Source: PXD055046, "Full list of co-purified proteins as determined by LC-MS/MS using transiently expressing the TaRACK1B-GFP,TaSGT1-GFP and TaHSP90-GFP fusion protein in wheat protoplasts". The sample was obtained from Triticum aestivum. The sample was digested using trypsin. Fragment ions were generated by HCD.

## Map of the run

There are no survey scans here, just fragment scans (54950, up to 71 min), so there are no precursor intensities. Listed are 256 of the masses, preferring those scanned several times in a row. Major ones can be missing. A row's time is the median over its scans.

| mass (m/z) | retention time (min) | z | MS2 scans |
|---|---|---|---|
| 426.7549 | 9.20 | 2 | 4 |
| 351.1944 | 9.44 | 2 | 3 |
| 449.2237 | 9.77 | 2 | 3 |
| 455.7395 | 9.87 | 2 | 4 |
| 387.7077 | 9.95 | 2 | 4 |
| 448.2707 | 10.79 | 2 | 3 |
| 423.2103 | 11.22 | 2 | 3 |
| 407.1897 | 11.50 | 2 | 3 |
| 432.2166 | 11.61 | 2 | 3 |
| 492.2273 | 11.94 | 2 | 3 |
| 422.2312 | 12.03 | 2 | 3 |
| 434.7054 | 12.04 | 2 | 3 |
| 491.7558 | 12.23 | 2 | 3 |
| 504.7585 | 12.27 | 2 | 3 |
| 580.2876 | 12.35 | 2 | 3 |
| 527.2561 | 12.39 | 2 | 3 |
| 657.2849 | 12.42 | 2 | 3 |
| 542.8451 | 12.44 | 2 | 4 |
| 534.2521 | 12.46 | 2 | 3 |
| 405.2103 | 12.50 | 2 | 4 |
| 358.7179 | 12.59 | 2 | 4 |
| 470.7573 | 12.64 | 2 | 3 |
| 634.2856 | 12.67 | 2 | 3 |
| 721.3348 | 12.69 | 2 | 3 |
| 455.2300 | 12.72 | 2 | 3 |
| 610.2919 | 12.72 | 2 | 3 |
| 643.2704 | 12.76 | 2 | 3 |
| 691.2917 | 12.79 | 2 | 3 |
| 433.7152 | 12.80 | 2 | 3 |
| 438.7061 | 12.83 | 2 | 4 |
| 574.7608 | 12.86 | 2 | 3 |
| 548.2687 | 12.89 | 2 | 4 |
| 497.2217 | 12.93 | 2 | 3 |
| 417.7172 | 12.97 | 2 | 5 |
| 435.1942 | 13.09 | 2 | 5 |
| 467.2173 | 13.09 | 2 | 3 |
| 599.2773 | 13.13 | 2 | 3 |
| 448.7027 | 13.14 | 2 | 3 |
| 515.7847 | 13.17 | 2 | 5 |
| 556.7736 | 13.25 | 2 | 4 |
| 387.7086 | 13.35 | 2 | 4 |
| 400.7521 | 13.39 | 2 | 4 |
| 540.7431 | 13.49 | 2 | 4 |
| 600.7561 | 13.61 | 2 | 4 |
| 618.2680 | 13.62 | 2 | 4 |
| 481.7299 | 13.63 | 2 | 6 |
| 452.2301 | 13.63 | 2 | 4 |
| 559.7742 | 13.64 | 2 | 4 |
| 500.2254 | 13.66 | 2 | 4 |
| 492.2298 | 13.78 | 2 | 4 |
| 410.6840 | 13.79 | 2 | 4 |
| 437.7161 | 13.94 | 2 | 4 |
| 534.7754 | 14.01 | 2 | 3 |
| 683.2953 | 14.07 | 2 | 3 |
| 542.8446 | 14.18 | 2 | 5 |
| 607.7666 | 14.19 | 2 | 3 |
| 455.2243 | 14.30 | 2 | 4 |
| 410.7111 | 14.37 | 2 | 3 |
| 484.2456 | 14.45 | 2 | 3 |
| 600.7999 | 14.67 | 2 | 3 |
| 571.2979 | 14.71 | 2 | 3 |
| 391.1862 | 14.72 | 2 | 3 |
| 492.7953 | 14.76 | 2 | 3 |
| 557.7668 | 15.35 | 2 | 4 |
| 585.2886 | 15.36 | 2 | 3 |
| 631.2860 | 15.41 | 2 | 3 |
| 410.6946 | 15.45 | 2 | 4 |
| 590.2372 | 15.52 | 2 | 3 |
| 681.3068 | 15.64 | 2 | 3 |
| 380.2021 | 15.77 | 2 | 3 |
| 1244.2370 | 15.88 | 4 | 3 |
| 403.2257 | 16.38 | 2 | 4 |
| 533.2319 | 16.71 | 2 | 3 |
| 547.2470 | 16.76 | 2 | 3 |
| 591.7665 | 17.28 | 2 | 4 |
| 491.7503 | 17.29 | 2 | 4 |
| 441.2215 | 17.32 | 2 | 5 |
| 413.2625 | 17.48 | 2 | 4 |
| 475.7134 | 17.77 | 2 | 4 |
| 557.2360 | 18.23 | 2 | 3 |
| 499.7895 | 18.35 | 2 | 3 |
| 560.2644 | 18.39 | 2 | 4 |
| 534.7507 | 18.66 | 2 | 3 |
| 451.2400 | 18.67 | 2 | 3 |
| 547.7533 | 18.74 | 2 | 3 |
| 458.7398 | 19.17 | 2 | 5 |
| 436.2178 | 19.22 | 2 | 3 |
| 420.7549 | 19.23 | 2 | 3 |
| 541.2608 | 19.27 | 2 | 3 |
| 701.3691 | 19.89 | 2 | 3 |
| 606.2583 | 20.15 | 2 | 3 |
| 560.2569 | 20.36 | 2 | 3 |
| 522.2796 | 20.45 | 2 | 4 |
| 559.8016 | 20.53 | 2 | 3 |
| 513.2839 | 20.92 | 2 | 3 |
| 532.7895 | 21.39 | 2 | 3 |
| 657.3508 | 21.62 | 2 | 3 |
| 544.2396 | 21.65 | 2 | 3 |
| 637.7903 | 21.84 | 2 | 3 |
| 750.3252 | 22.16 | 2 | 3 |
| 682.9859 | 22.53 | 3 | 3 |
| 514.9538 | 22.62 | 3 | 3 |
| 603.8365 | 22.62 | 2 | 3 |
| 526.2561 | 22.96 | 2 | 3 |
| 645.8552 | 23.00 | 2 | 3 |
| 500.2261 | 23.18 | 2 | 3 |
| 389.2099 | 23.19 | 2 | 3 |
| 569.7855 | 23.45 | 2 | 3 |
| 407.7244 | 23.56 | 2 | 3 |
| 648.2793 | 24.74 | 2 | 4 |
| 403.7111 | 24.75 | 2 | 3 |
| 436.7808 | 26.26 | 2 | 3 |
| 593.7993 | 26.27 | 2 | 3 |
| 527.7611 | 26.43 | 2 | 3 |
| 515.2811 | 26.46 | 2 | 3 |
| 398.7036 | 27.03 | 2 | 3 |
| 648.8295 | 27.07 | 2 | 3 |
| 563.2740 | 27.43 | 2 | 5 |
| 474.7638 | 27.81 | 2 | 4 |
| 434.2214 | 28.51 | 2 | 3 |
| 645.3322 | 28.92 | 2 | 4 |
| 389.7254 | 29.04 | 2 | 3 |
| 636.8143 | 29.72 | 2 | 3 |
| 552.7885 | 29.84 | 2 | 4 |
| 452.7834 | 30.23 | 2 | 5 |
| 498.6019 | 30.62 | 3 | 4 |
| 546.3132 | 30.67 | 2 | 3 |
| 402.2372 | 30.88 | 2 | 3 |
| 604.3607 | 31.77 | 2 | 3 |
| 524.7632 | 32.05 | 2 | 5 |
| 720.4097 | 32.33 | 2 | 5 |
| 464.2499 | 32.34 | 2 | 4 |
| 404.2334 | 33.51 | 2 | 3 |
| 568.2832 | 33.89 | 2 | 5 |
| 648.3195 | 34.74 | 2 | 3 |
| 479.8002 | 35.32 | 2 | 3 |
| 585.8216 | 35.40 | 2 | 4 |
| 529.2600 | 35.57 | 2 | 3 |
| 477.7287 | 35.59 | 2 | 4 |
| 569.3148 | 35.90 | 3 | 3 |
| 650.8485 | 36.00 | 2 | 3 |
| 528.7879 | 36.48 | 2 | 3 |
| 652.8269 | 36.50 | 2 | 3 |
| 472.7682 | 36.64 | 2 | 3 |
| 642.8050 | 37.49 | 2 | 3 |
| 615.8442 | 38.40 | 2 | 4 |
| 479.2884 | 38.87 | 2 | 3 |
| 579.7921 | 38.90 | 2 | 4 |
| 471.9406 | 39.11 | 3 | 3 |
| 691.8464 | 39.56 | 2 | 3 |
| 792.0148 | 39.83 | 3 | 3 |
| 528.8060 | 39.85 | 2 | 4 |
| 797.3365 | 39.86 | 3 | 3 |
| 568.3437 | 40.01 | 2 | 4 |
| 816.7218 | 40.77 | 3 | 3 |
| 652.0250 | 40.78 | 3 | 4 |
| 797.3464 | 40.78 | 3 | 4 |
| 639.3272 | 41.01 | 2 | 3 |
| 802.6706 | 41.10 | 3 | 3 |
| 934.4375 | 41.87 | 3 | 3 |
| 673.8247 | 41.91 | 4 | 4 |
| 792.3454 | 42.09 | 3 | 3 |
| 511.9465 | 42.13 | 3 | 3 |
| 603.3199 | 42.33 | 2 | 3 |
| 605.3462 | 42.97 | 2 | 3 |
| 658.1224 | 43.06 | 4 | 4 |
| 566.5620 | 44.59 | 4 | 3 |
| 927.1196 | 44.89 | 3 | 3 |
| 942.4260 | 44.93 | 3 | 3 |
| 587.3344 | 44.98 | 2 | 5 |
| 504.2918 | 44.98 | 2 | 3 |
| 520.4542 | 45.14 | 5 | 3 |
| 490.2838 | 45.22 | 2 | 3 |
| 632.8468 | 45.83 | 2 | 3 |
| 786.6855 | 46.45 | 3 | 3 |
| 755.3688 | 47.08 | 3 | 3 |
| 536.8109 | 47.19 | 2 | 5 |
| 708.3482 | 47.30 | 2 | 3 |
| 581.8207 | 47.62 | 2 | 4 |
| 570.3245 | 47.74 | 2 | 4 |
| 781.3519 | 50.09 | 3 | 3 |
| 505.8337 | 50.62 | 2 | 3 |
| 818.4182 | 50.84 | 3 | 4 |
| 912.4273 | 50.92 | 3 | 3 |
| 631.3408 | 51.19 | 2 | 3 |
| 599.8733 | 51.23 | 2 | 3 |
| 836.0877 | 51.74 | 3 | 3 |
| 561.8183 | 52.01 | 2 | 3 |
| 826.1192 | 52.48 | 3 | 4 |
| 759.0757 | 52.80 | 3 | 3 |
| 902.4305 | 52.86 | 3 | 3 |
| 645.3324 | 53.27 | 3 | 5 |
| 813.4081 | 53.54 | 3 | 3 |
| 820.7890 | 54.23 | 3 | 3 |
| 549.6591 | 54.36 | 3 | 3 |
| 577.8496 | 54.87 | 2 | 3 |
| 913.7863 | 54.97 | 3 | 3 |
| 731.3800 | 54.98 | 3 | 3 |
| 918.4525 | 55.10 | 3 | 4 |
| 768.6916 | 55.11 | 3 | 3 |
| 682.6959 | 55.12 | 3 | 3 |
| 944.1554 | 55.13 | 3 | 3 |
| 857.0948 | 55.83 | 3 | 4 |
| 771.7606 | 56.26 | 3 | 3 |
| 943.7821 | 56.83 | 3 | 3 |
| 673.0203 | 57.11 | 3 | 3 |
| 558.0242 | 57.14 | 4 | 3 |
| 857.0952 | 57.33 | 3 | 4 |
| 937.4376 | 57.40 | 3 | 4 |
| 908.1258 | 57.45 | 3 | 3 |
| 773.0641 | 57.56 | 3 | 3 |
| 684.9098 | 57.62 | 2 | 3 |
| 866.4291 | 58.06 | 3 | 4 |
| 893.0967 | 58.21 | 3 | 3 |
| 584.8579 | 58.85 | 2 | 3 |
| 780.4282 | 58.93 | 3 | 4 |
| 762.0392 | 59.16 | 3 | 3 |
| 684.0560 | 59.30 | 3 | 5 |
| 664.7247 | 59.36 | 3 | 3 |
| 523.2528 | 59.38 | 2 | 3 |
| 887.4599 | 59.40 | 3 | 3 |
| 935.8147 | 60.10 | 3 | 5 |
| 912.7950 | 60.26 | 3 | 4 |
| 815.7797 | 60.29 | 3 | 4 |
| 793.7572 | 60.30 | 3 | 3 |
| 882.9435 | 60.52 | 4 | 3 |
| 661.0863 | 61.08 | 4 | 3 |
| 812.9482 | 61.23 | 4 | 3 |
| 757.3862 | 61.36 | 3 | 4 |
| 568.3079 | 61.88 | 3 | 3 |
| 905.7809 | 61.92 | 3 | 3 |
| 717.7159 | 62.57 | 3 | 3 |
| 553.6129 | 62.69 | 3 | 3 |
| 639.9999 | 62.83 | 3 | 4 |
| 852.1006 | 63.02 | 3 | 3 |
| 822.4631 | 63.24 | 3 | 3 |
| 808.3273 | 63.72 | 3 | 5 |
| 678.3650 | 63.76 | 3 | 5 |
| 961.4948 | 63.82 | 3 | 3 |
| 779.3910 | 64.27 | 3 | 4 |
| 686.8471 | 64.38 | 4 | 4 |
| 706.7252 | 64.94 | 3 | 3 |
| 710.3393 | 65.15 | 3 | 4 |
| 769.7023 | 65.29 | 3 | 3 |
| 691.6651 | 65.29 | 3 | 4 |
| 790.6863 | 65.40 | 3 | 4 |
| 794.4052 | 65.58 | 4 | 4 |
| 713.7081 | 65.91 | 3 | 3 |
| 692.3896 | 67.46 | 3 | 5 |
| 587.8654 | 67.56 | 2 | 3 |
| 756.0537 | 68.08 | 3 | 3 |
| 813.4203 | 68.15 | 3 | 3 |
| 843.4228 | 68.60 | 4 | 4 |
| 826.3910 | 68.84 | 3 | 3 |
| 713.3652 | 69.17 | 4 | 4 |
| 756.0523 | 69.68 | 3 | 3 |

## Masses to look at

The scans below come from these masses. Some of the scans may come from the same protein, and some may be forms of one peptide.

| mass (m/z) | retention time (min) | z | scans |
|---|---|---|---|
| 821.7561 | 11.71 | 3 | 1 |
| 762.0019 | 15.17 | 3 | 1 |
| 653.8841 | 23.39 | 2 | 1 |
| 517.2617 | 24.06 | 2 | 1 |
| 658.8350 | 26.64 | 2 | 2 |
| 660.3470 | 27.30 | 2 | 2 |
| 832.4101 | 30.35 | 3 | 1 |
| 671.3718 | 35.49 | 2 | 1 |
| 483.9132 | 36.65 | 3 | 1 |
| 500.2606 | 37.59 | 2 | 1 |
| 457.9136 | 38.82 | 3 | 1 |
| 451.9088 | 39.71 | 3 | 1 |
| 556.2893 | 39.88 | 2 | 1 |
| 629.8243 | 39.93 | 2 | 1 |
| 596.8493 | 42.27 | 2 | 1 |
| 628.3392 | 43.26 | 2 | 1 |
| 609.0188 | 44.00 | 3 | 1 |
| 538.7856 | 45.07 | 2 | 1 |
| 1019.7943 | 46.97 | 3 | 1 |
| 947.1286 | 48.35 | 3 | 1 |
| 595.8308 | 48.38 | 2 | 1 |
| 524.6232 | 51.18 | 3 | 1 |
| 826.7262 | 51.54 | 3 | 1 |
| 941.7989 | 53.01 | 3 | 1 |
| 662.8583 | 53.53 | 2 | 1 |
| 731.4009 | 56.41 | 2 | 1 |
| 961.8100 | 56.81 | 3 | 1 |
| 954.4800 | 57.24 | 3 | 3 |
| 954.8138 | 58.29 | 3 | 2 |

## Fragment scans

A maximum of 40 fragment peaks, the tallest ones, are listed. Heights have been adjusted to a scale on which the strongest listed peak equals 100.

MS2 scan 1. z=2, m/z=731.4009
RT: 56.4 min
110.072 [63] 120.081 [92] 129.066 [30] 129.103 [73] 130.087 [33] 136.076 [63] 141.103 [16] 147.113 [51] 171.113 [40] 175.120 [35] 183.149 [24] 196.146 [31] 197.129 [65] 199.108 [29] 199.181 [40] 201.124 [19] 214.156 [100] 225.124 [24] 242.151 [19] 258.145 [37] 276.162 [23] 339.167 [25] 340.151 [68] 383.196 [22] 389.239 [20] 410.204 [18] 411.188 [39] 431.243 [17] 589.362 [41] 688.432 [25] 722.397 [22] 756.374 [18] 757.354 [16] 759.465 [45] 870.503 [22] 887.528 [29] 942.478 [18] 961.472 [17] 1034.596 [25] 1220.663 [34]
Matched peaks: 147.113 = y1 +K | 276.162 = y2 +E | 389.239 = y3 +I | 589.362 = y5 +SL | 688.432 = y6 +V | 759.465 = y7 +A | 887.528 = y8 +Q | 1034.596 = y9 +F | 1220.663 = y11 +DA | 242.151 = b2 +QI | 129.103 = y1-H2O | 130.087 = y1-NH3 | 258.145 = y2-H2O | 870.503 = y8-NH3 | 225.124 = b2-NH3 | 339.167 = b3-H2O | 340.151 = b3-NH3 | 410.204 = b4-H2O | 411.188 = b4-NH3 | 756.374 = b7-H2O | 757.354 = b7-NH3 | 942.478 = b9-H2O | 214.156 = a2 | 722.397 = parent-H2O^2 | 171.113 = internal-AV | 201.124 = internal-SL | 120.081 = imm(F)
Call: QIDAFQAVSLIEK 99%

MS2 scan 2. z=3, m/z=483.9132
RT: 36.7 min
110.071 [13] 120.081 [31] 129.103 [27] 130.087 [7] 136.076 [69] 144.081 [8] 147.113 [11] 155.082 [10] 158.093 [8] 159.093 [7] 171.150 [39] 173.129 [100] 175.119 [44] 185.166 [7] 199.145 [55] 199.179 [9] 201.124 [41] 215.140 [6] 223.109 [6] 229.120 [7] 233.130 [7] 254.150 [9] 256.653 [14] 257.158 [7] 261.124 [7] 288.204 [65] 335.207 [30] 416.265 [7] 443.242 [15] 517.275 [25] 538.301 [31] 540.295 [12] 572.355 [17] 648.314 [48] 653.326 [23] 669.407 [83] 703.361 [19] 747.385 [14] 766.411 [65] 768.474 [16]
Matched peaks: 175.119 = y1 +R | 288.204 = y2 +L | 517.275 = y4 +ND | 648.314 = y5 +M | 747.385 = y6 +V | 443.242 = b3 +KQW | 540.295 = b4 +P | 703.361 = b5 +Y | 158.093 = y1-NH3 | 120.081 = b2-H2O^2 | 136.076 = imm(Y) | 159.093 = imm(W)
Call: KQWPYVMNDLR 99%
Probably mixed in: VVVPGVIGAR (2+, m/z 483.81): 199.145 = b2 | 416.265 = y4 | 572.355 = y6 | 669.407 = y7 | 768.474 = y8

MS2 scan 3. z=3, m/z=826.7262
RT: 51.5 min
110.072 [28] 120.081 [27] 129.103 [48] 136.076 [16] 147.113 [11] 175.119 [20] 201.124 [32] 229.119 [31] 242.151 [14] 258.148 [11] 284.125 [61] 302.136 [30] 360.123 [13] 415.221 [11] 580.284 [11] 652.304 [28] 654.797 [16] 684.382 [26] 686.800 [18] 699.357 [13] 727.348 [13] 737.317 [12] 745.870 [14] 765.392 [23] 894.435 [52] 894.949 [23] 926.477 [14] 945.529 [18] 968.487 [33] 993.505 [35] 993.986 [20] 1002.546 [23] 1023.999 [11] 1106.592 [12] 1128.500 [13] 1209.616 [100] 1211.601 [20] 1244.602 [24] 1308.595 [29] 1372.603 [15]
Matched peaks: no assignments
Call: no reliable match

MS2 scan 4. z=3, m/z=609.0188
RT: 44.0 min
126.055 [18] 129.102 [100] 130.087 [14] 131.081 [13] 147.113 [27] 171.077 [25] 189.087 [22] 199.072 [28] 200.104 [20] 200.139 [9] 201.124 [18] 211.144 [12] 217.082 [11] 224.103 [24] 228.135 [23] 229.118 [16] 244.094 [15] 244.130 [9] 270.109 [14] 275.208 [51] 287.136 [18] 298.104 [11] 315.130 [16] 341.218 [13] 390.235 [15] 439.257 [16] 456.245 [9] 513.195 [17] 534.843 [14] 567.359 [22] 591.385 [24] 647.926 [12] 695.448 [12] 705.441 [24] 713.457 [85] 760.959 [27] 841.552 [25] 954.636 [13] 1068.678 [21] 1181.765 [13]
Matched peaks: 147.113 = y1 +K | 275.208 = y2 +K | 390.235 = y3 +D | 713.457 = y6 +PLI | 841.552 = y7 +K | 954.636 = y8 +L | 1068.678 = y9 +N | 534.843 = y9^2 | 1181.765 = y10 +L | 591.385 = y10^2 | 647.926 = y11^2 +I | 705.441 = y12^2 +D | 217.082 = b2 +ES | 129.102 = y1-H2O | 130.087 = y1-NH3 | 695.448 = y6-H2O | 760.959 = y13-NH3^2 | 199.072 = b2-H2O | 270.109 = b3-H2O | 513.195 = b5-H2O | 189.087 = a2 | 200.104 = internal-AQ | 200.139 = internal-LN-CO | 201.124 = internal-DI-CO | 211.144 = internal-PL | 228.135 = internal-LN | 229.118 = internal-DI | 244.094 = internal-QD | 244.130 = internal-DK | 287.136 = internal-SAQ | 315.130 = internal-AQD | 341.218 = internal-ILN | 439.257 = internal-PLID | 456.245 = internal-DILN
Call: ESAQDILNLKPLIDKK 99%

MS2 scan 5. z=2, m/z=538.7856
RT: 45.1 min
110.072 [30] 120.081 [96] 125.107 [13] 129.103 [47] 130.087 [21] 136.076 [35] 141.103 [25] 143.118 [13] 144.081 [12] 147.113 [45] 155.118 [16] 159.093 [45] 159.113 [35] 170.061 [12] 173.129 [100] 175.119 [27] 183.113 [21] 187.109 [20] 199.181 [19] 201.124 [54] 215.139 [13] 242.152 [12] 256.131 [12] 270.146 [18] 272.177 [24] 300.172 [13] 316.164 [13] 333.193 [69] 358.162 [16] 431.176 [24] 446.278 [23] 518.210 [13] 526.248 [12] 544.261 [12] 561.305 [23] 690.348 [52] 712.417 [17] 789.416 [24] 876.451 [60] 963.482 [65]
Matched peaks: 147.113 = y1 +K | 333.193 = y2 +W | 446.278 = y3 +L | 561.305 = y4 +D | 690.348 = y5 +E | 789.416 = y6 +V | 876.451 = y7 +S | 963.482 = y8 +S | 201.124 = b2 +LS | 129.103 = y1-H2O | 130.087 = y1-NH3 | 316.164 = y2-NH3 | 183.113 = b2-H2O | 270.146 = b3-H2O | 173.129 = a2 | 159.113 = internal-SV-CO | 187.109 = internal-SV | 272.177 = internal-LW-CO | 300.172 = internal-LW | 358.162 = internal-EDL | 431.176 = internal-SVED | 159.093 = imm(W)
Call: LSSVEDLWK 99%

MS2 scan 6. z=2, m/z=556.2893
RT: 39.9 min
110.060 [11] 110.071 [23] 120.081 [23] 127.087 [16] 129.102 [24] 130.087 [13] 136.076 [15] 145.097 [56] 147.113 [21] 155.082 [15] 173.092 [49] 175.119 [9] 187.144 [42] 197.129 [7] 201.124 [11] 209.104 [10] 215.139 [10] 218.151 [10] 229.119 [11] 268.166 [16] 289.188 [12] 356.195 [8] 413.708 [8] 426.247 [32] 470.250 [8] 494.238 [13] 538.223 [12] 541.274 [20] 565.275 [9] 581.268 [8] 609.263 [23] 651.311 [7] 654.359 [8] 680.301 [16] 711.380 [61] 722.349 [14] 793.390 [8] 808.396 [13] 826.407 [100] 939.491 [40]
Matched peaks: 147.113 = y1 +K | 218.151 = y2 +A | 289.188 = y3 +A | 426.247 = y4 +H | 541.274 = y5 +D | 654.359 = y6 +L | 711.380 = y7 +G | 356.195 = y7^2 | 826.407 = y8 +D | 413.708 = y8^2 | 939.491 = y9 +L | 470.250 = y9^2 | 173.092 = b2 +AT | 129.102 = y1-H2O | 130.087 = y1-NH3 | 201.124 = y2-NH3 | 808.396 = y8-H2O | 155.082 = b2-H2O | 268.166 = b3-H2O | 145.097 = a2 | 187.144 = internal-TL-CO | 197.129 = internal-TL-H2O | 209.104 = internal-HA | 215.139 = internal-TL | 229.119 = internal-LD | 110.071 = imm(H)
Call: ATLDGLDHAAK 99%

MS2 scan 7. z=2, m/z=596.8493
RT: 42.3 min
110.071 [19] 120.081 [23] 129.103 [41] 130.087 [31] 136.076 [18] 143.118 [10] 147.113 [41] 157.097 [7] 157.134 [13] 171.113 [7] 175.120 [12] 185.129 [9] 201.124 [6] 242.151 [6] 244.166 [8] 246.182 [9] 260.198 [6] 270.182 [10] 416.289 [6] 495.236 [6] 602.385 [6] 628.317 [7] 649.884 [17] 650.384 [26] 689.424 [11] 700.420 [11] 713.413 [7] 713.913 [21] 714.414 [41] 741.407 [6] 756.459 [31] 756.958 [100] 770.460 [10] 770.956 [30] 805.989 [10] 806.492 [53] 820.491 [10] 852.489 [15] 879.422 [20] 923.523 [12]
Matched peaks: 147.113 = y1 +K | 260.198 = y2 +L | 416.289 = y4 +GV | 602.385 = y6 +SV | 689.424 = y7 +S | 852.489 = y8 +Y | 923.523 = y9 +A | 157.097 = b2 +VG | 270.182 = b3 +L | 130.087 = y1-NH3 | 129.103 = a2 | 242.151 = internal-GLA | 136.076 = imm(Y)
Call: VGLAYSSVGVLK 99%

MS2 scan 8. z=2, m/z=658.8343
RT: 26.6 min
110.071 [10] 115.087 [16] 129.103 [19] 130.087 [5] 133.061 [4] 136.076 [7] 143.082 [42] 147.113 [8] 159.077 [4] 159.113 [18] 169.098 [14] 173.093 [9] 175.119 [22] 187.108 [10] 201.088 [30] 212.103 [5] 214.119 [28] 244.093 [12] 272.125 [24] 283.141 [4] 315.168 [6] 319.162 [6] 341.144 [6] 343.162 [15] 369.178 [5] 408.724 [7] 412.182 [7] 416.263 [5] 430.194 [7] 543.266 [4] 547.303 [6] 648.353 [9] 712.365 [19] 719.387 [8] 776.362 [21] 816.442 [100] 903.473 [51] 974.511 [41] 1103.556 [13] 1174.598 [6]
Matched peaks: 175.119 = y1 +R | 416.263 = y4 +AAV | 547.303 = y5 +M | 648.353 = y6 +T | 719.387 = y7 +A | 816.442 = y8 +P | 408.724 = y8^2 | 903.473 = y9 +S | 974.511 = y10 +A | 1103.556 = y11 +E | 1174.598 = y12 +A | 143.082 = b2 +AA | 214.119 = b3 +A | 343.162 = b4 +E | 115.087 = a2 | 315.168 = a4 | 159.077 = internal-AS | 169.098 = internal-PA | 173.093 = internal-AT | 201.088 = internal-AE | 272.125 = internal-AAE
Call: AAAEASPATMAAVR 99%

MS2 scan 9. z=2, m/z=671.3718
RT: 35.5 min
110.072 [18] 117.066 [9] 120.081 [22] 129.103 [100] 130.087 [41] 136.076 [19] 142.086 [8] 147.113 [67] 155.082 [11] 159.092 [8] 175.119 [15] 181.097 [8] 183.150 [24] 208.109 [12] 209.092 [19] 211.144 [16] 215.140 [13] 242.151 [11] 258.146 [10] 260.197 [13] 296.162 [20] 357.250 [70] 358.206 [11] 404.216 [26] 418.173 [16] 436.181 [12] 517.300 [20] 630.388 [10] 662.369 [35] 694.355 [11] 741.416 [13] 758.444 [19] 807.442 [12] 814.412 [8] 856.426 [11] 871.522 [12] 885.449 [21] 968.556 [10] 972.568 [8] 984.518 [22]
Matched peaks: 147.113 = y1 +K | 404.216 = y4 +GAE | 517.300 = y5 +L | 630.388 = y6 +I | 758.444 = y7 +Q | 871.522 = y8 +I | 972.568 = y9 +T | 129.103 = y1-H2O | 130.087 = y1-NH3 | 258.146 = y2-H2O | 741.416 = y7-NH3 | 208.109 = b2-H2O | 209.092 = b2-NH3 | 694.355 = b7-H2O | 807.442 = b8-H2O | 662.369 = parent-H2O^2 | 242.151 = internal-LGA
Call: QPGSTIQILGAEK 99%

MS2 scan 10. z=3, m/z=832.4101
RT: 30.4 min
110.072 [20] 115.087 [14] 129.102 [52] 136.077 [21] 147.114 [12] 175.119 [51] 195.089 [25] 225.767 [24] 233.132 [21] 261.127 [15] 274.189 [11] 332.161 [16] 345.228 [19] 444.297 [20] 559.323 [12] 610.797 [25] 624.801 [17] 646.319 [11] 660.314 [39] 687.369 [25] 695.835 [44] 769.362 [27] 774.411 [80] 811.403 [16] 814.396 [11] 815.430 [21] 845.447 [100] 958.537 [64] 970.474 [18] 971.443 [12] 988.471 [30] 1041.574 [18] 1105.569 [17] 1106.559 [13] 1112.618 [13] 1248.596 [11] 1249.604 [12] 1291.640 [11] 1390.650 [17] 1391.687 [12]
Matched peaks: 175.119 = y1 +R | 274.189 = y2 +V | 345.228 = y3 +A | 444.297 = y4 +V | 559.323 = y5 +D | 687.369 = y6 +Q | 774.411 = y7 +S | 845.447 = y8 +A | 958.537 = y9 +L | 1105.569 = y10 +M(ox) | 814.396 = b7 | 988.471 = b9 +SS | 1248.596 = b11 +PY | 624.801 = b11^2 | 660.314 = b12^2 +A | 1390.650 = b13 +A | 695.835 = b13^2 | 769.362 = b14^2 +M(ox) | 1041.574 = y10-CH4SO | 970.474 = b9-H2O | 971.443 = b9-NH3 | 233.132 = internal-M(ox)L-CO | 261.127 = internal-M(ox)L | 332.161 = internal-PYA | 136.077 = imm(Y) | 1249.604 = b11 isotope
Call: VKADRDESSPYAAM(ox)LASQDVAVR 95%

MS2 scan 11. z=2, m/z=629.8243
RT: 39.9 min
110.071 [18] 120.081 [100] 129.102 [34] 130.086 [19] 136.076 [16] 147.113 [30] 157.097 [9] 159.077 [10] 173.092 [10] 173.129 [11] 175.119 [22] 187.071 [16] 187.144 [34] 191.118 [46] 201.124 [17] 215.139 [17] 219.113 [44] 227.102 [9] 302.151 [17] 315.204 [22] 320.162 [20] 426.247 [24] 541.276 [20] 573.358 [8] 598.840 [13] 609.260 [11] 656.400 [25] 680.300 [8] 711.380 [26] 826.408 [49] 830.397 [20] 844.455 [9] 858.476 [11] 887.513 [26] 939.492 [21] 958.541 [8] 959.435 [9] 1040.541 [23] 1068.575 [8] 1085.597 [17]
Against scan 6, this peptide measures about 147.07 Da heavier. Recurring here: that scan's y1, y4, y5, y7, y8 and y9. Moved by the same mass: scan 6's b2 to 320.162 (b3 here).
Matched peaks: 147.113 = y1 +K | 426.247 = y4 +HAA | 541.276 = y5 +D | 711.380 = y7 +GL | 826.408 = y8 +D | 939.492 = y9 +L | 1040.541 = y10 +T | 219.113 = b2 +FA | 320.162 = b3 +T | 129.102 = y1-H2O | 130.086 = y1-NH3 | 201.124 = y2-NH3 | 302.151 = b3-H2O | 191.118 = a2 | 173.092 = internal-AT | 187.144 = internal-TL-CO | 215.139 = internal-TL | 110.071 = imm(H) | 120.081 = imm(F)
Call: FATLDGLDHAAK 99%

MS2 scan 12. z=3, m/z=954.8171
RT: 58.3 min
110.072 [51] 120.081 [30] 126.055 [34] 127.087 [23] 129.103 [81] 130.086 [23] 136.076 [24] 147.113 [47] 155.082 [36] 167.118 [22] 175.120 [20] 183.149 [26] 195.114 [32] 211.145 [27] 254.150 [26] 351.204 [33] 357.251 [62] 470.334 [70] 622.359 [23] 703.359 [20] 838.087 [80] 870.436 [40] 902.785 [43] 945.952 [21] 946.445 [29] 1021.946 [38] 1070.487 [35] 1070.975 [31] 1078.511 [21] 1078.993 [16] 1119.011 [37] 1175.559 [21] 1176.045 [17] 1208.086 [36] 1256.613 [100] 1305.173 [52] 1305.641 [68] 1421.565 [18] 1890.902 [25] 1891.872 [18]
Matched peaks: 147.113 = y1 +K | 357.251 = y3 +PL | 470.334 = y4 +L | 703.359 = y12^2 | 1890.902 = y17 | 945.952 = y17^2 | 1208.086 = y23^2 | 1256.613 = y24^2 +P | 870.436 = y25^3 +P | 902.785 = y26^3 +P | 254.150 = b3 +VGP | 351.204 = b4 +P | 130.086 = y1-NH3 | 129.103 = a2 | 120.081 = imm(F)
Call: VGPPPPLSGGLPGTDN(deam)SDEARDFDLPLK 85%

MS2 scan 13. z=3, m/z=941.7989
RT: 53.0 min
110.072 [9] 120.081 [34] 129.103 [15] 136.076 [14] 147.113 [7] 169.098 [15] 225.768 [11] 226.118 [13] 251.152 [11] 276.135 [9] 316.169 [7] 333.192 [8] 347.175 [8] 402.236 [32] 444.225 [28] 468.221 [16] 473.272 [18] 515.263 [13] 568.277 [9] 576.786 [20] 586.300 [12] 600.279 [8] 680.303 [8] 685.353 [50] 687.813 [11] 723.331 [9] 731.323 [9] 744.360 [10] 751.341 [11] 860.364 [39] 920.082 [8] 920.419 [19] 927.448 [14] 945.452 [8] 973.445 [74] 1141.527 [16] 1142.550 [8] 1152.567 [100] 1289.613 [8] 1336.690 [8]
Matched peaks: 147.113 = y1 +K | 402.236 = y4 +PSA | 473.272 = y5 +A | 685.353 = y7 +PD | 927.448 = y9 +NQ | 1152.567 = y11 +PQ | 576.786 = y11^2 | 1336.690 = y13 +AL | 251.152 = b2 +LH | 600.279 = b5 +DAY | 731.323 = b6 +M | 860.364 = b7 +E | 973.445 = b8 +I | 1141.527 = b10 +PA | 744.360 = b13^2 +FQA | 129.103 = y1-H2O | 568.277 = y11-NH3^2 | 945.452 = a8 | 169.098 = internal-PA | 226.118 = internal-PQ | 276.135 = internal-FQ | 316.169 = internal-PAF | 347.175 = internal-AFQ | 444.225 = internal-PAFQ | 468.221 = internal-PQNQ | 515.263 = internal-PAFQA | 586.300 = internal-PAFQAA | 680.303 = internal-PQNQPD | 110.072 = imm(H) | 120.081 = imm(F) | 136.076 = imm(Y)
Call: LHDAYMEIPAFQAALPQNQPDAPSAK 99%

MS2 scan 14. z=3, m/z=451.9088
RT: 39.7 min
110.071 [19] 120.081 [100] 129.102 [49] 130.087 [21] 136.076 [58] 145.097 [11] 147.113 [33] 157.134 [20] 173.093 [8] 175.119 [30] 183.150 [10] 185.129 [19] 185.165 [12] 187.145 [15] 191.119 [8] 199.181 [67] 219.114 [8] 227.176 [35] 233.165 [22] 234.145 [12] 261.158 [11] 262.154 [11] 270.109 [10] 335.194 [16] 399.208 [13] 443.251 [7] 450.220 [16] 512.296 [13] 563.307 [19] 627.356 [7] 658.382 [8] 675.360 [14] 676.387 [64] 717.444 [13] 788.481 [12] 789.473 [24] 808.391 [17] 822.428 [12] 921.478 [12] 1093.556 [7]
Matched peaks: 147.113 = y1 +K | 145.097 = y3^2 +AA | 808.391 = y8 | 921.478 = y9 +L | 1093.556 = y11 +AT | 261.158 = b2 +LF | 129.102 = y1-H2O | 130.087 = y1-NH3 | 675.360 = y7-H2O | 233.165 = a2 | 110.071 = imm(H) | 120.081 = imm(F)
Call: LFATLDGLD(-h2o)HAAK 20%; alternatively LFATLD(-h2o)GLDHAAK 15%

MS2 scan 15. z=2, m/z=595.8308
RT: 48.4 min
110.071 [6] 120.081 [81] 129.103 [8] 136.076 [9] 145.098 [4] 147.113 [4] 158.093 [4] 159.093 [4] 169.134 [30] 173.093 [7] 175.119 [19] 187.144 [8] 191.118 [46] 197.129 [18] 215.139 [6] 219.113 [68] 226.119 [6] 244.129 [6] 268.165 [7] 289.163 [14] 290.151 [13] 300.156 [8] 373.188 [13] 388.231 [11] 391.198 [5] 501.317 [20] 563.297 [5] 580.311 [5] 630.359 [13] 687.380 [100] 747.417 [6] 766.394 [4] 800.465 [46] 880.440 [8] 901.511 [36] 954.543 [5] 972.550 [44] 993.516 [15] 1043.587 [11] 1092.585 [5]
Matched peaks: 175.119 = y1 +R | 289.163 = y3 +GG | 388.231 = y4 +V | 501.317 = y5 +L | 630.359 = y6 +E | 687.380 = y7 +G | 800.465 = y8 +L | 901.511 = y9 +T | 972.550 = y10 +A | 1043.587 = y11 +A | 219.113 = b2 +FA | 290.151 = b3 +A | 391.198 = b4 +T | 158.093 = y1-NH3 | 954.543 = y10-H2O | 373.188 = b4-H2O | 191.118 = a2 | 145.098 = internal-AT-CO | 173.093 = internal-AT | 187.144 = internal-TL-CO | 197.129 = internal-TL-H2O | 215.139 = internal-TL | 226.119 = internal-AAT-H2O | 244.129 = internal-AAT | 300.156 = internal-LGE | 120.081 = imm(F)
Call: FAATLGELVGGR 99%

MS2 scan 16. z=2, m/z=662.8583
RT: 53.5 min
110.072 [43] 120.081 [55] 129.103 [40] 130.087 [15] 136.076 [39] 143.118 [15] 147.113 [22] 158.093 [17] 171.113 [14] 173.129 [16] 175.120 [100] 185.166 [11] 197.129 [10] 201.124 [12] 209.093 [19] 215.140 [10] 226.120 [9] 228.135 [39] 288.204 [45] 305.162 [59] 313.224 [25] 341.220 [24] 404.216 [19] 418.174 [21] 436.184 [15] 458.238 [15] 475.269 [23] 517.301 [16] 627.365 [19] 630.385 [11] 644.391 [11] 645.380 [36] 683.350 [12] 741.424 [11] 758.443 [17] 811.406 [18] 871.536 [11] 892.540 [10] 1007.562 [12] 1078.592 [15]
Relative to scan 9, the neutral mass is about 17.03 Da lighter. Shared peaks include scan 9's y1, y4, y5, y6, y7 and y8.
Matched peaks: 147.113 = y1 +K | 404.216 = y4 +GAE | 517.301 = y5 +L | 630.385 = y6 +I | 758.443 = y7 +Q | 871.536 = y8 +I | 209.093 = b2 +(pyro)-QP | 129.103 = y1-H2O | 130.087 = y1-NH3 | 741.424 = y7-NH3 | 436.184 = b5-H2O
Call: (pyro)-QPGSTIQILGAEK 99%

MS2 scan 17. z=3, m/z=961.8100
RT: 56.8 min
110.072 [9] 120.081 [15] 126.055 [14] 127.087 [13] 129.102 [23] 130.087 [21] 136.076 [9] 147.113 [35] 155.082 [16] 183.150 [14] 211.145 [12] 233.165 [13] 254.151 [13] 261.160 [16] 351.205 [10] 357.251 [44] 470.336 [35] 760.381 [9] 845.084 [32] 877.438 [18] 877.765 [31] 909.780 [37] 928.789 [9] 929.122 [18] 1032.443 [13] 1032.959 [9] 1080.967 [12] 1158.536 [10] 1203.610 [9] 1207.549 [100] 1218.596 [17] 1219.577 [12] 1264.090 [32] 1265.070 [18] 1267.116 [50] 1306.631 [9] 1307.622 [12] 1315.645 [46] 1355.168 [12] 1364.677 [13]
Matched peaks: 147.113 = y1 +K | 357.251 = y3 +PL | 470.336 = y4 +L | 760.381 = y13^2 | 1218.596 = y23^2 | 1267.116 = y24^2 +P | 1315.645 = y25^2 +P | 909.780 = y26^3 +P | 928.789 = y27^3 +G | 254.151 = b3 +VGP | 351.205 = b4 +P | 1364.677 = b15 | 1207.549 = b24^2 | 1264.090 = b25^2 +L | 130.087 = y1-NH3 | 1306.631 = y25-H2O^2 | 1355.168 = y26-H2O^2 | 129.102 = a2 | 127.087 = internal-GP-CO | 155.082 = internal-GP | 183.150 = internal-PL-CO | 211.145 = internal-PL | 120.081 = imm(F) | 929.122 = y27^3 isotope
Call: VGPPPPLSGGLPGTDNSDEARDFDLPLK and a sodium ion in place of a proton (+21.982 Da), position not fixed by the fragments 40%

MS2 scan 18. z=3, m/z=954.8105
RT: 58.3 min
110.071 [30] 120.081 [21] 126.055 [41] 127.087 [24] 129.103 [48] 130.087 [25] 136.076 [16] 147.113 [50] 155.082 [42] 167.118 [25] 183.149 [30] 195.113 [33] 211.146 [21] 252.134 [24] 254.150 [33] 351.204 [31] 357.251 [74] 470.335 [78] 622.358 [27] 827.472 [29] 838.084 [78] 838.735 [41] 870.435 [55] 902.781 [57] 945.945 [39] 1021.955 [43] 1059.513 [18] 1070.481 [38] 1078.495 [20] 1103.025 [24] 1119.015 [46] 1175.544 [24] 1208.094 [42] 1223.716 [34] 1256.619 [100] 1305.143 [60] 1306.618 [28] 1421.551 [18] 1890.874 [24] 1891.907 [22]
Same precursor as scan 12 and at about the same time. The peaks in common include that scan's y3, y4, y17, y17^2, y23^2, y24^2, y25^3 and y26^3.
Matched peaks: 147.113 = y1 +K | 357.251 = y3 +PL | 470.335 = y4 +L | 1890.874 = y17 | 945.945 = y17^2 | 1059.513 = y20^2 +GGL | 1103.025 = y21^2 +S | 1208.094 = y23^2 +PL | 1256.619 = y24^2 +P | 1305.143 = y25^2 +P | 870.435 = y25^3 | 902.781 = y26^3 +P | 254.150 = b3 +VGP | 351.204 = b4 +P | 130.087 = y1-NH3 | 129.103 = a2 | 127.087 = internal-GP-CO | 155.082 = internal-GP | 167.118 = internal-PP-CO | 183.149 = internal-PL-CO | 195.113 = internal-PP | 211.146 = internal-PL | 252.134 = internal-GPP | 120.081 = imm(F)
Call: VGPPPPLSGGLPGTDN(deam)SDEARDFDLPLK 70%

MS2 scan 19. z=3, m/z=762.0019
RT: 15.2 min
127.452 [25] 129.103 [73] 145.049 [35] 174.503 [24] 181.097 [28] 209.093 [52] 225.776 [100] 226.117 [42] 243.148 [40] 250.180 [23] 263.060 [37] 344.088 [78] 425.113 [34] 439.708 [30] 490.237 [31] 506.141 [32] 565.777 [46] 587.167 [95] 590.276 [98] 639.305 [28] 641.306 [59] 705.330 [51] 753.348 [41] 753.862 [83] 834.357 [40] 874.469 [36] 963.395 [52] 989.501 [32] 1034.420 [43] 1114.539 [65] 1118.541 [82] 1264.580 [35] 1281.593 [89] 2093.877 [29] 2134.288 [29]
Matched peaks: 590.276 = y5 | 834.357 = y7 +ED | 963.395 = y8 +E | 1034.420 = y9 +A | 439.708 = b7^2 | 490.237 = b8^2 +T | 129.103 = y1-H2O
Call: KHQEEEPTAEAAEEDGEQEK 85%

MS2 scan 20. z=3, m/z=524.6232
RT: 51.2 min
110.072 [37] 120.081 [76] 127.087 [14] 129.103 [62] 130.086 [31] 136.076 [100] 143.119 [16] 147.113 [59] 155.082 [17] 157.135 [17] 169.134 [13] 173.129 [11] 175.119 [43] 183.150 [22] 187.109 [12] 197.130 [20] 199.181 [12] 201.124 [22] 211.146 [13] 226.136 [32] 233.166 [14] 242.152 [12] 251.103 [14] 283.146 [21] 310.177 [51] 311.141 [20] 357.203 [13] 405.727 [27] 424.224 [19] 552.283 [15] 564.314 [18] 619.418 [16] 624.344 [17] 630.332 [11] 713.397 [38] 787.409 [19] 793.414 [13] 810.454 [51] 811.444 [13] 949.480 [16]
Matched peaks: 175.119 = y1 +R | 713.397 = y7 | 357.203 = y7^2 | 810.454 = y8 +P | 405.727 = y8^2 | 311.141 = b2 +FY | 424.224 = b3 +L | 552.283 = b4 +Q | 283.146 = a2 | 183.150 = internal-PL-CO | 211.146 = internal-PL | 242.152 = internal-LQ | 120.081 = imm(F) | 136.076 = imm(Y)
Call: FYLQPLPPAEAAVR 90%

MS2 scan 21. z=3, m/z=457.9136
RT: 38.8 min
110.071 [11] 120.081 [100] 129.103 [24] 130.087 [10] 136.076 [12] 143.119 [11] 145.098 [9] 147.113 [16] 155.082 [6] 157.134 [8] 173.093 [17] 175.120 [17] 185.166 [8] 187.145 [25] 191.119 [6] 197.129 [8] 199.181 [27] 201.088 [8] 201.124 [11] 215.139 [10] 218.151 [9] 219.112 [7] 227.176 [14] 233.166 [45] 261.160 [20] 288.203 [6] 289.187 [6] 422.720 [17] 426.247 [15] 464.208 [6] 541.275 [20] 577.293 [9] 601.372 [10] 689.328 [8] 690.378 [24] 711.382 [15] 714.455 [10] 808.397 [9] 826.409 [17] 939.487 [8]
Relative to scan 11, this peptide measures about 113.08 Da heavier. Shared peaks include scan 11's y1, y4, y5, y7, y8 and y9.
Matched peaks: 147.113 = y1 +K | 218.151 = y2 +A | 289.187 = y3 +A | 145.098 = y3^2 | 426.247 = y4 +H | 541.275 = y5 +D | 711.382 = y7 +GL | 826.409 = y8 +D | 939.487 = y9 +L | 261.160 = b2 +LF | 129.103 = y1-H2O | 130.087 = y1-NH3 | 201.124 = y2-NH3 | 808.397 = y8-H2O | 233.166 = a2 | 155.082 = internal-AT-H2O | 173.093 = internal-AT | 187.145 = internal-TL-CO | 191.119 = internal-FA-CO | 197.129 = internal-TL-H2O | 215.139 = internal-TL | 219.112 = internal-FA | 110.071 = imm(H) | 120.081 = imm(F)
Call: LFATLDGLDHAAK 99%

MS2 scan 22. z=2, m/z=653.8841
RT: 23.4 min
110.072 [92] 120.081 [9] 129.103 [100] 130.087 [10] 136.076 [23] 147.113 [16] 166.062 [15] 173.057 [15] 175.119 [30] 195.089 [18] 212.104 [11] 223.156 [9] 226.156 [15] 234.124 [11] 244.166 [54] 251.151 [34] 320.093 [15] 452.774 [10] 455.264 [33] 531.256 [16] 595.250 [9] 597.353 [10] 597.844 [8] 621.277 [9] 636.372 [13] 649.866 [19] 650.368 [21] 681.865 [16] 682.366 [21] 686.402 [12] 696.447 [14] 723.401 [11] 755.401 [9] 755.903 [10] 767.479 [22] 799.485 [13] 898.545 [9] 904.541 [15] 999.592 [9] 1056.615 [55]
Matched peaks: 175.119 = y1 +R | 686.402 = y6 | 799.485 = y7 +I | 898.545 = y8 +V | 999.592 = y9 +T | 1056.615 = y10 +G | 597.353 = y11^2 +H | 251.151 = b2 +LH | 223.156 = a2 | 455.264 = internal-QQVV | 110.072 = imm(H)
Call: LHGTVIGQQVVR 98%

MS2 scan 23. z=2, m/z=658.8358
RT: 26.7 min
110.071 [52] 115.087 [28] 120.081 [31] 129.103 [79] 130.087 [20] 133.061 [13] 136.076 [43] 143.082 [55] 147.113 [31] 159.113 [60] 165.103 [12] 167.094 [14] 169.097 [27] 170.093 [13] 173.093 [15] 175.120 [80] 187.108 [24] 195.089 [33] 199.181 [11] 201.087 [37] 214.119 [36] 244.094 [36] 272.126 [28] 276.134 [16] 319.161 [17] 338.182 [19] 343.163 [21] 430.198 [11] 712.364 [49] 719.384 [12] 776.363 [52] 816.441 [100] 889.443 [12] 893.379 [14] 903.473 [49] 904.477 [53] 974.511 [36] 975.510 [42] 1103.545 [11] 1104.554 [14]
The same precursor as scan 8 and at about the same time. The peaks in common include that scan's b3, b4, y1, y7, y8, y9, y10 and y11.
Matched peaks: 175.120 = y1 +R | 719.384 = y7 | 816.441 = y8 +P | 903.473 = y9 +S | 974.511 = y10 +A | 1103.545 = y11 +E | 143.082 = b2 +AA | 214.119 = b3 +A | 343.163 = b4 +E | 115.087 = a2 | 272.126 = internal-AAE | 904.477 = y9 isotope | 975.510 = y10 isotope | 1104.554 = y11 isotope
Call: AAAEASPATMAAVR 99%

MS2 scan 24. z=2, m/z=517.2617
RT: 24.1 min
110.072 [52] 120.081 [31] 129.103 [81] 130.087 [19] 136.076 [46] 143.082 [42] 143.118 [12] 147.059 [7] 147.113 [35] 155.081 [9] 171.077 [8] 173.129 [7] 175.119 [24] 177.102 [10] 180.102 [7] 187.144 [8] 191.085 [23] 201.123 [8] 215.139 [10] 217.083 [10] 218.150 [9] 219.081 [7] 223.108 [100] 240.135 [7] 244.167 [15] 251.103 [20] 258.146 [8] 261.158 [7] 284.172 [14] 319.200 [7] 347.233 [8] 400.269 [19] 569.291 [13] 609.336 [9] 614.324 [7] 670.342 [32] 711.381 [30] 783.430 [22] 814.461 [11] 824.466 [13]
Matched peaks: 147.113 = y1 +K | 218.150 = y2 +A | 319.200 = y3 +T | 569.291 = y5 +SY | 670.342 = y6 +T | 783.430 = y7 +I | 251.103 = b2 +SY | 129.103 = y1-H2O | 130.087 = y1-NH3 | 201.123 = y2-NH3 | 223.108 = a2 | 136.076 = imm(Y)
Call: SYITSYTAK 99%

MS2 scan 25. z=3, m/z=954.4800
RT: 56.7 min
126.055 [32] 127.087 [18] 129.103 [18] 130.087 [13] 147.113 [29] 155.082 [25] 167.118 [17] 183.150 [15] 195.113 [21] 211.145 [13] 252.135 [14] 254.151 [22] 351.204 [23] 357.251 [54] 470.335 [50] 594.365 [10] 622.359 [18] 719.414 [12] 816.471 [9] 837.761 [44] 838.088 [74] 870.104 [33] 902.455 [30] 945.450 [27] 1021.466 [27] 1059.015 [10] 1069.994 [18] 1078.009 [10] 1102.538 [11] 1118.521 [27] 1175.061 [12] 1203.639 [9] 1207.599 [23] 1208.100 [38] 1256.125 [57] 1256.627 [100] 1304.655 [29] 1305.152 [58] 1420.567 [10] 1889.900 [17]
Relative to scan 12, the neutral mass is about 1.01 Da lighter. The peaks in common include scan 12's b3, b4, y1, y3 and y4. Shifted by that mass, divided by the ion's charge: that scan's y17 to 1889.900, y17^2 to 945.450, y23^2 to 1207.599, y24^2 to 1256.125, y25^3 to 870.104.
Matched peaks: 147.113 = y1 +K | 357.251 = y3 +PL | 470.335 = y4 +L | 1203.639 = y10 | 1889.900 = y17 | 945.450 = y17^2 | 1059.015 = y20^2 +GGL | 1102.538 = y21^2 +S | 1207.599 = y23^2 +PL | 1256.125 = y24^2 +P | 1304.655 = y25^2 +P | 870.104 = y25^3 | 902.455 = y26^3 +P | 254.151 = b3 +VGP | 351.204 = b4 +P | 130.087 = y1-NH3 | 129.103 = a2 | 252.135 = internal-GPP | 1208.100 = y23^2 isotope | 1256.627 = y24^2 isotope | 1305.152 = y25^2 isotope
Call: VGPPPPLSGGLPGTDNSDEARDFDLPLK 90%

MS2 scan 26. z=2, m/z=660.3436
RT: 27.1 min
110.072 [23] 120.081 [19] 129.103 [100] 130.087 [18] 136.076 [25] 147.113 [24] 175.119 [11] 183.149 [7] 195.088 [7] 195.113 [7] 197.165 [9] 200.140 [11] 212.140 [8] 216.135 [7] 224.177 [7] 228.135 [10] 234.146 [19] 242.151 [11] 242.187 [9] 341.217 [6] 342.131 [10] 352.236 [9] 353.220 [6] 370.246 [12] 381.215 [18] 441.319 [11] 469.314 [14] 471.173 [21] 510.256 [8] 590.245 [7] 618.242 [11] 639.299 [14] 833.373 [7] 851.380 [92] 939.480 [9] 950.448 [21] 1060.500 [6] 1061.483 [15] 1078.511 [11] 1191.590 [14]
Matched peaks: 147.113 = y1 +K | 234.146 = y2 +S | 381.215 = y3 +F | 510.256 = y4 +E | 639.299 = y5 +E | 851.380 = y7 +PD | 950.448 = y8 +V | 1078.511 = y9 +Q | 1191.590 = y10 +L | 242.187 = b2 +KL | 370.246 = b3 +Q | 469.314 = b4 +V | 939.480 = b8 | 129.103 = y1-H2O | 130.087 = y1-NH3 | 216.135 = y2-H2O | 833.373 = y7-H2O | 1060.500 = y9-H2O | 1061.483 = y9-NH3 | 224.177 = b2-H2O | 352.236 = b3-H2O | 353.220 = b3-NH3 | 441.319 = a4 | 200.140 = internal-QV-CO | 228.135 = internal-QV | 242.151 = internal-LQ | 341.217 = internal-LQV | 342.131 = internal-PDE | 471.173 = internal-PDEE | 618.242 = internal-PDEEF | 120.081 = imm(F)
Call: KLQVPDEEFSK 99%

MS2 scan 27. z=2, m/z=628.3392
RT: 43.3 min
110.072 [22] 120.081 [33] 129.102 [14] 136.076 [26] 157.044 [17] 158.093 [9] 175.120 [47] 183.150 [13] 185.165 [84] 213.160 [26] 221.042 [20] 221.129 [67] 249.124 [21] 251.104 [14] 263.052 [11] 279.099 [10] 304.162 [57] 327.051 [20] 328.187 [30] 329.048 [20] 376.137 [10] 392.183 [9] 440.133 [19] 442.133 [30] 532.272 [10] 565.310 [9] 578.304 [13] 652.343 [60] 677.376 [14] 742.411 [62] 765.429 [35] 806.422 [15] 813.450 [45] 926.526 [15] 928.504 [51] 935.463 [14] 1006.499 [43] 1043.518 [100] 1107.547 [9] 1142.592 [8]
Matched peaks: 175.120 = y1 +R | 565.310 = y4 +YQV | 652.343 = y5 +S | 765.429 = y6 +L | 1043.518 = y8 +DY | 1142.592 = y9 +V | 213.160 = b2 +LV | 328.187 = b3 +D | 158.093 = y1-NH3 | 185.165 = a2 | 251.104 = internal-SY | 279.099 = internal-DY | 392.183 = internal-DYL | 136.076 = imm(Y)
Call: LVDYLSYQVR 99%

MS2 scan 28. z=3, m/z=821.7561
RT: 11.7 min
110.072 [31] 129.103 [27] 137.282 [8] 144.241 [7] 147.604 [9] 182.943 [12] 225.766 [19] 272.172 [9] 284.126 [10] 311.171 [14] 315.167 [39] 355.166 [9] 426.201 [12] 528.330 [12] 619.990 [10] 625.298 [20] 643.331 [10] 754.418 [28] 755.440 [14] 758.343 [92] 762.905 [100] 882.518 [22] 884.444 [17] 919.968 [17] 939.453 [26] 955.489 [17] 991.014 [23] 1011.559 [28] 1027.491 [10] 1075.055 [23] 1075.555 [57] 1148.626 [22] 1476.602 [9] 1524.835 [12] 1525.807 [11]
Matched peaks: 272.172 = y2 +PR | 528.330 = y4 +QK | 754.418 = y6 +PE | 882.518 = y7 +K | 1011.559 = y8 +E | 1148.626 = y9 +H | 762.905 = y13^2 | 884.444 = y16^2 +GAD | 919.968 = y17^2 +A | 955.489 = y18^2 +A | 991.014 = y19^2 +A | 1075.055 = y21^2 +PA | 315.167 = b3 +KAD | 939.453 = b11 | 284.126 = internal-ADP | 311.171 = internal-PAAA | 110.072 = imm(H) | 1075.555 = y21^2 isotope
Call: KADPAAAAGADPAAHHEKPEQKPR 99%

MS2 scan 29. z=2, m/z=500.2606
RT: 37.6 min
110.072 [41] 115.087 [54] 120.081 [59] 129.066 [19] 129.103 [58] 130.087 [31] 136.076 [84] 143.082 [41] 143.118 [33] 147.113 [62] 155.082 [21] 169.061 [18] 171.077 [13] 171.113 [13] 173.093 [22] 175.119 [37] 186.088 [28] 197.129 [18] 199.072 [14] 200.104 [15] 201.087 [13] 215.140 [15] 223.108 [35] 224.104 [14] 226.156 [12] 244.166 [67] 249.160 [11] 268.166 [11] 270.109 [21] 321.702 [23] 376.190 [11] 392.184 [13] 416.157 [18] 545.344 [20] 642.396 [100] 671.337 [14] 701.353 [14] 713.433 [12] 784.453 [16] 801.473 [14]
Matched peaks: 147.113 = y1 +K | 701.353 = y5 | 186.088 = b2 +GQ | 129.103 = y1-H2O | 130.087 = y1-NH3 | 169.061 = b2-NH3 | 392.184 = internal-LYD | 136.076 = imm(Y)
Call: GQLYDYLK 45%

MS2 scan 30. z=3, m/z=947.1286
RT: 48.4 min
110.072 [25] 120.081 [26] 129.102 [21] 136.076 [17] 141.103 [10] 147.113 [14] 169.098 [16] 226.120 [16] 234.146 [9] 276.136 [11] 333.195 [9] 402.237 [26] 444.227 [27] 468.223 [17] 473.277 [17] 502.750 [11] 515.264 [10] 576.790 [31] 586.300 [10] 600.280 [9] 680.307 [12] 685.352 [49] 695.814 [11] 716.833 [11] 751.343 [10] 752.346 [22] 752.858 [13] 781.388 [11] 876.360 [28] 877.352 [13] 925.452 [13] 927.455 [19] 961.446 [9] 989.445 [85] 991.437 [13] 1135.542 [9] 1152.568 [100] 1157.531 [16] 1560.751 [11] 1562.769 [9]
Relative to scan 13, this peptide measures about 15.99 Da heavier. Recurring here: scan 13's b5, y1, y4, y5, y7, y9, y11 and y11^2. Shifted by that mass, divided by the ion's charge: scan 13's b7 to 876.360, b8 to 989.445, b10 to 1157.531, b13^2 to 752.346.
Matched peaks: 147.113 = y1 +K | 402.237 = y4 +PSA | 473.277 = y5 +A | 685.352 = y7 +PD | 927.455 = y9 +NQ | 1152.568 = y11 +PQ | 576.790 = y11^2 | 600.280 = b5 | 876.360 = b7 +M(ox)E | 989.445 = b8 +I | 1157.531 = b10 +PA | 716.833 = b12^2 +FQ | 752.346 = b13^2 +A | 129.102 = y1-H2O | 1135.542 = y11-NH3 | 961.446 = a8 | 141.103 = internal-PA-CO | 169.098 = internal-PA | 226.120 = internal-PQ | 276.136 = internal-FQ | 444.227 = internal-PAFQ | 468.223 = internal-PQNQ | 515.264 = internal-PAFQA | 586.300 = internal-PAFQAA | 110.072 = imm(H) | 120.081 = imm(F) | 136.076 = imm(Y)
Call: LHDAYM(ox)EIPAFQAALPQNQPDAPSAK 90%

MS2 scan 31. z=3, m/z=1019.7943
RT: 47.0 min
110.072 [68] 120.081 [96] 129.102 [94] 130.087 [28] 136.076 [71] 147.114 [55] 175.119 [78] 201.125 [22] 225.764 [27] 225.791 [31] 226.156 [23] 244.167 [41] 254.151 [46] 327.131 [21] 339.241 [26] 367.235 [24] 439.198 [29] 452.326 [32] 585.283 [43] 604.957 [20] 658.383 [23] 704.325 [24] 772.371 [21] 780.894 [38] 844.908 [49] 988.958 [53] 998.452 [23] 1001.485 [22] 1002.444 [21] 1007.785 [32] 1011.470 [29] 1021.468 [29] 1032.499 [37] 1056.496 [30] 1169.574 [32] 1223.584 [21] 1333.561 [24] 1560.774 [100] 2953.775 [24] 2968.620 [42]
Matched peaks: no assignments
Call: unassigned

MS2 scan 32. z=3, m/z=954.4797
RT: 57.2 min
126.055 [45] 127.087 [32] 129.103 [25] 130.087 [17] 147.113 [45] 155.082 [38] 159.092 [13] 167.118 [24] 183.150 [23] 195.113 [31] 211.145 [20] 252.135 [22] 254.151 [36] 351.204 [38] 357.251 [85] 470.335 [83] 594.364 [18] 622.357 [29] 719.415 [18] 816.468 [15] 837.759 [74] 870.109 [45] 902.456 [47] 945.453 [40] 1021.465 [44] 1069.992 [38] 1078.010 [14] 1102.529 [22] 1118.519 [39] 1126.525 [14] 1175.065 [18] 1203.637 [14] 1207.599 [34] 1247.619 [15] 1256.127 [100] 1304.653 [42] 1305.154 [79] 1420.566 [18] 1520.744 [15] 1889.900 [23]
The same precursor as scan 25. Shared peaks include scan 25's y17, y17^2, y21^2, y23^2, y24^2, y25^2, y25^3 and y26^3.
Matched peaks: 147.113 = y1 +K | 357.251 = y3 +PL | 470.335 = y4 +L | 1203.637 = y10 | 1889.900 = y17 | 945.453 = y17^2 | 1102.529 = y21^2 | 1207.599 = y23^2 +PL | 1256.127 = y24^2 +P | 1304.653 = y25^2 +P | 870.109 = y25^3 | 902.456 = y26^3 +P | 254.151 = b3 +VGP | 351.204 = b4 +P | 130.087 = y1-NH3 | 1247.619 = y24-NH3^2 | 129.103 = a2 | 127.087 = internal-GP-CO | 155.082 = internal-GP | 167.118 = internal-PP-CO | 183.150 = internal-PL-CO | 195.113 = internal-PP | 211.145 = internal-PL | 252.135 = internal-GPP | 1305.154 = y25^2 isotope
Call: VGPPPPLSGGLPGTDNSDEARDFDLPLK 90%

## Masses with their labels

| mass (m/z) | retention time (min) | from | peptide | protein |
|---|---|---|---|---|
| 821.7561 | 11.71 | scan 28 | KADPAAAAGADPAAHHEKPEQKPR | RRM domain-containing protein (A0A3B6B7Q9) |
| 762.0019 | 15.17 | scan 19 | KHQEEEPTAEAAEEDGEQEK | - |
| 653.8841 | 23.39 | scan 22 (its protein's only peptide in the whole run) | LHGTVIGQQVVR | RRM domain-containing protein (A0A9R1IP09) (rests on one peptide) |
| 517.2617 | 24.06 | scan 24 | SYITSYTAK | Acyl-coenzyme A oxidase (A0A3B6RA75) |
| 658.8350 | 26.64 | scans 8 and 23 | AAAEASPATMAAVR | RRM domain-containing protein (A0A3B6B7Q9) |
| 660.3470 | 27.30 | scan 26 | KLQVPDEEFSK | - |
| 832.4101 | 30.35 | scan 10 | VKADRDESSPYAAM(ox)LASQDVAVR | 30S ribosomal protein S11, chloroplastic (A0A9R1JGQ3) |
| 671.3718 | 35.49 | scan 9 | QPGSTIQILGAEK | Nucleolar protein 58 (A0A9R1EPK3) |
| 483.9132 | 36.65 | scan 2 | KQWPYVMNDLR | Oxygen-evolving enhancer protein 3, chloroplastic (A0A9R1JFA6) |
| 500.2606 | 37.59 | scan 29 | GQLYDYLK (only a guess) | a variant or close relative of Nucleolar protein 58 (A0A9R1EPK3), if the peptide is right |
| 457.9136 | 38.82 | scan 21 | LFATLDGLDHAAK | Oxygen-evolving enhancer protein 3, chloroplastic (A0A9R1JFA6) |
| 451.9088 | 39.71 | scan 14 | LFATLDGLD(-h2o)HAAK (only a guess) | Oxygen-evolving enhancer protein 3, chloroplastic (A0A9R1JFA6), if the peptide is right |
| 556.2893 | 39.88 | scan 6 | ATLDGLDHAAK | Oxygen-evolving enhancer protein 3, chloroplastic (A0A9R1JFA6) |
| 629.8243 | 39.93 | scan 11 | FATLDGLDHAAK | Oxygen-evolving enhancer protein 3, chloroplastic (A0A9R1JFA6) |
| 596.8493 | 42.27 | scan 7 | VGLAYSSVGVLK | Acyl-coenzyme A oxidase (A0A3B6RA75) |
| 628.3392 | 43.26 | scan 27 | LVDYLSYQVR | Acyl-coenzyme A oxidase (A0A3B6RA75) |
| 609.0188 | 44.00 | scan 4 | ESAQDILNLKPLIDKK | Oxygen-evolving enhancer protein 3, chloroplastic (A0A9R1JFA6) |
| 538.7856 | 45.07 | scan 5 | LSSVEDLWK | Nucleolar protein 58 (A0A9R1EPK3) |
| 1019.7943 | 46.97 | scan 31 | unlabelled | - |
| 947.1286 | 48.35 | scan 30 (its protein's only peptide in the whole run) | LHDAYM(ox)EIPAFQAALPQNQPDAPSAK | glutathione transferase (A0A3B6KMD9) (rests on one peptide) |
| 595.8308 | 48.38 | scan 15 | FAATLGELVGGR | Acyl-coenzyme A oxidase (A0A3B6RA75) |
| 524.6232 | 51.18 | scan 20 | FYLQPLPPAEAAVR | Oxygen-evolving enhancer protein 3, chloroplastic (A0A9R1JFA6) |
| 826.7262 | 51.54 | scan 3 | unlabelled | - |
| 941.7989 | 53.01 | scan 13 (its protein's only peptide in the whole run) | LHDAYMEIPAFQAALPQNQPDAPSAK | glutathione transferase (A0A3B6KMD9) (rests on one peptide) |
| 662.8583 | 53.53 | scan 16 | (pyro)-QPGSTIQILGAEK | Nucleolar protein 58 (A0A9R1EPK3) |
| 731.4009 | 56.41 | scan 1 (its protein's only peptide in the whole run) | QIDAFQAVSLIEK | FAD-dependent oxidoreductase domain-containing protein 1 (A0A9R1HJF0) (rests on one peptide) |
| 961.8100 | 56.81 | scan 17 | VGPPPPLSGGLPGTDNSDEARDFDLPLK plus a sodium ion in place of a proton (+21.982 Da), site not determined (only a guess) | Oxygen-evolving enhancer protein 3, chloroplastic (A0A9R1JFA6), if the peptide is right |
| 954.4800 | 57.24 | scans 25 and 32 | VGPPPPLSGGLPGTDNSDEARDFDLPLK | Oxygen-evolving enhancer protein 3, chloroplastic (A0A9R1JFA6) |
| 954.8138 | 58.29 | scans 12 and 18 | VGPPPPLSGGLPGTDN(deam)SDEARDFDLPLK | Oxygen-evolving enhancer protein 3, chloroplastic (A0A9R1JFA6) |

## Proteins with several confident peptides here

- Scans 2, 4, 6, 11, 12, 20, 21, 25 and 32: 7 peptides of Oxygen-evolving enhancer protein 3, chloroplastic (CAMPLR22A2D_LOCUS2058, A0A9R1JFA6). These scans cover residues 72-99, 102-115, 118-143 and 176-188 of its 214 residues. Scans 14, 17 and 18 may belong here too.
- Scans 5, 9 and 16: 2 peptides of Nucleolar protein 58 (CFC21_028215, A0A9R1EPK3). These scans cover residues 22-30 and 309-321 of its 560 residues. Scan 29 may belong here too.
- Scans 7, 15, 24 and 27: 4 peptides of Acyl-coenzyme A oxidase (LOC123154854, A0A3B6RA75). These scans cover residues 331-354, 435-443 and 648-657 of its 699 residues.
- Scans 8, 23 and 28: 2 peptides of RRM domain-containing protein (LOC123190856, A0A3B6B7Q9). These scans cover residues 7-30 and 87-100 of its 509 residues.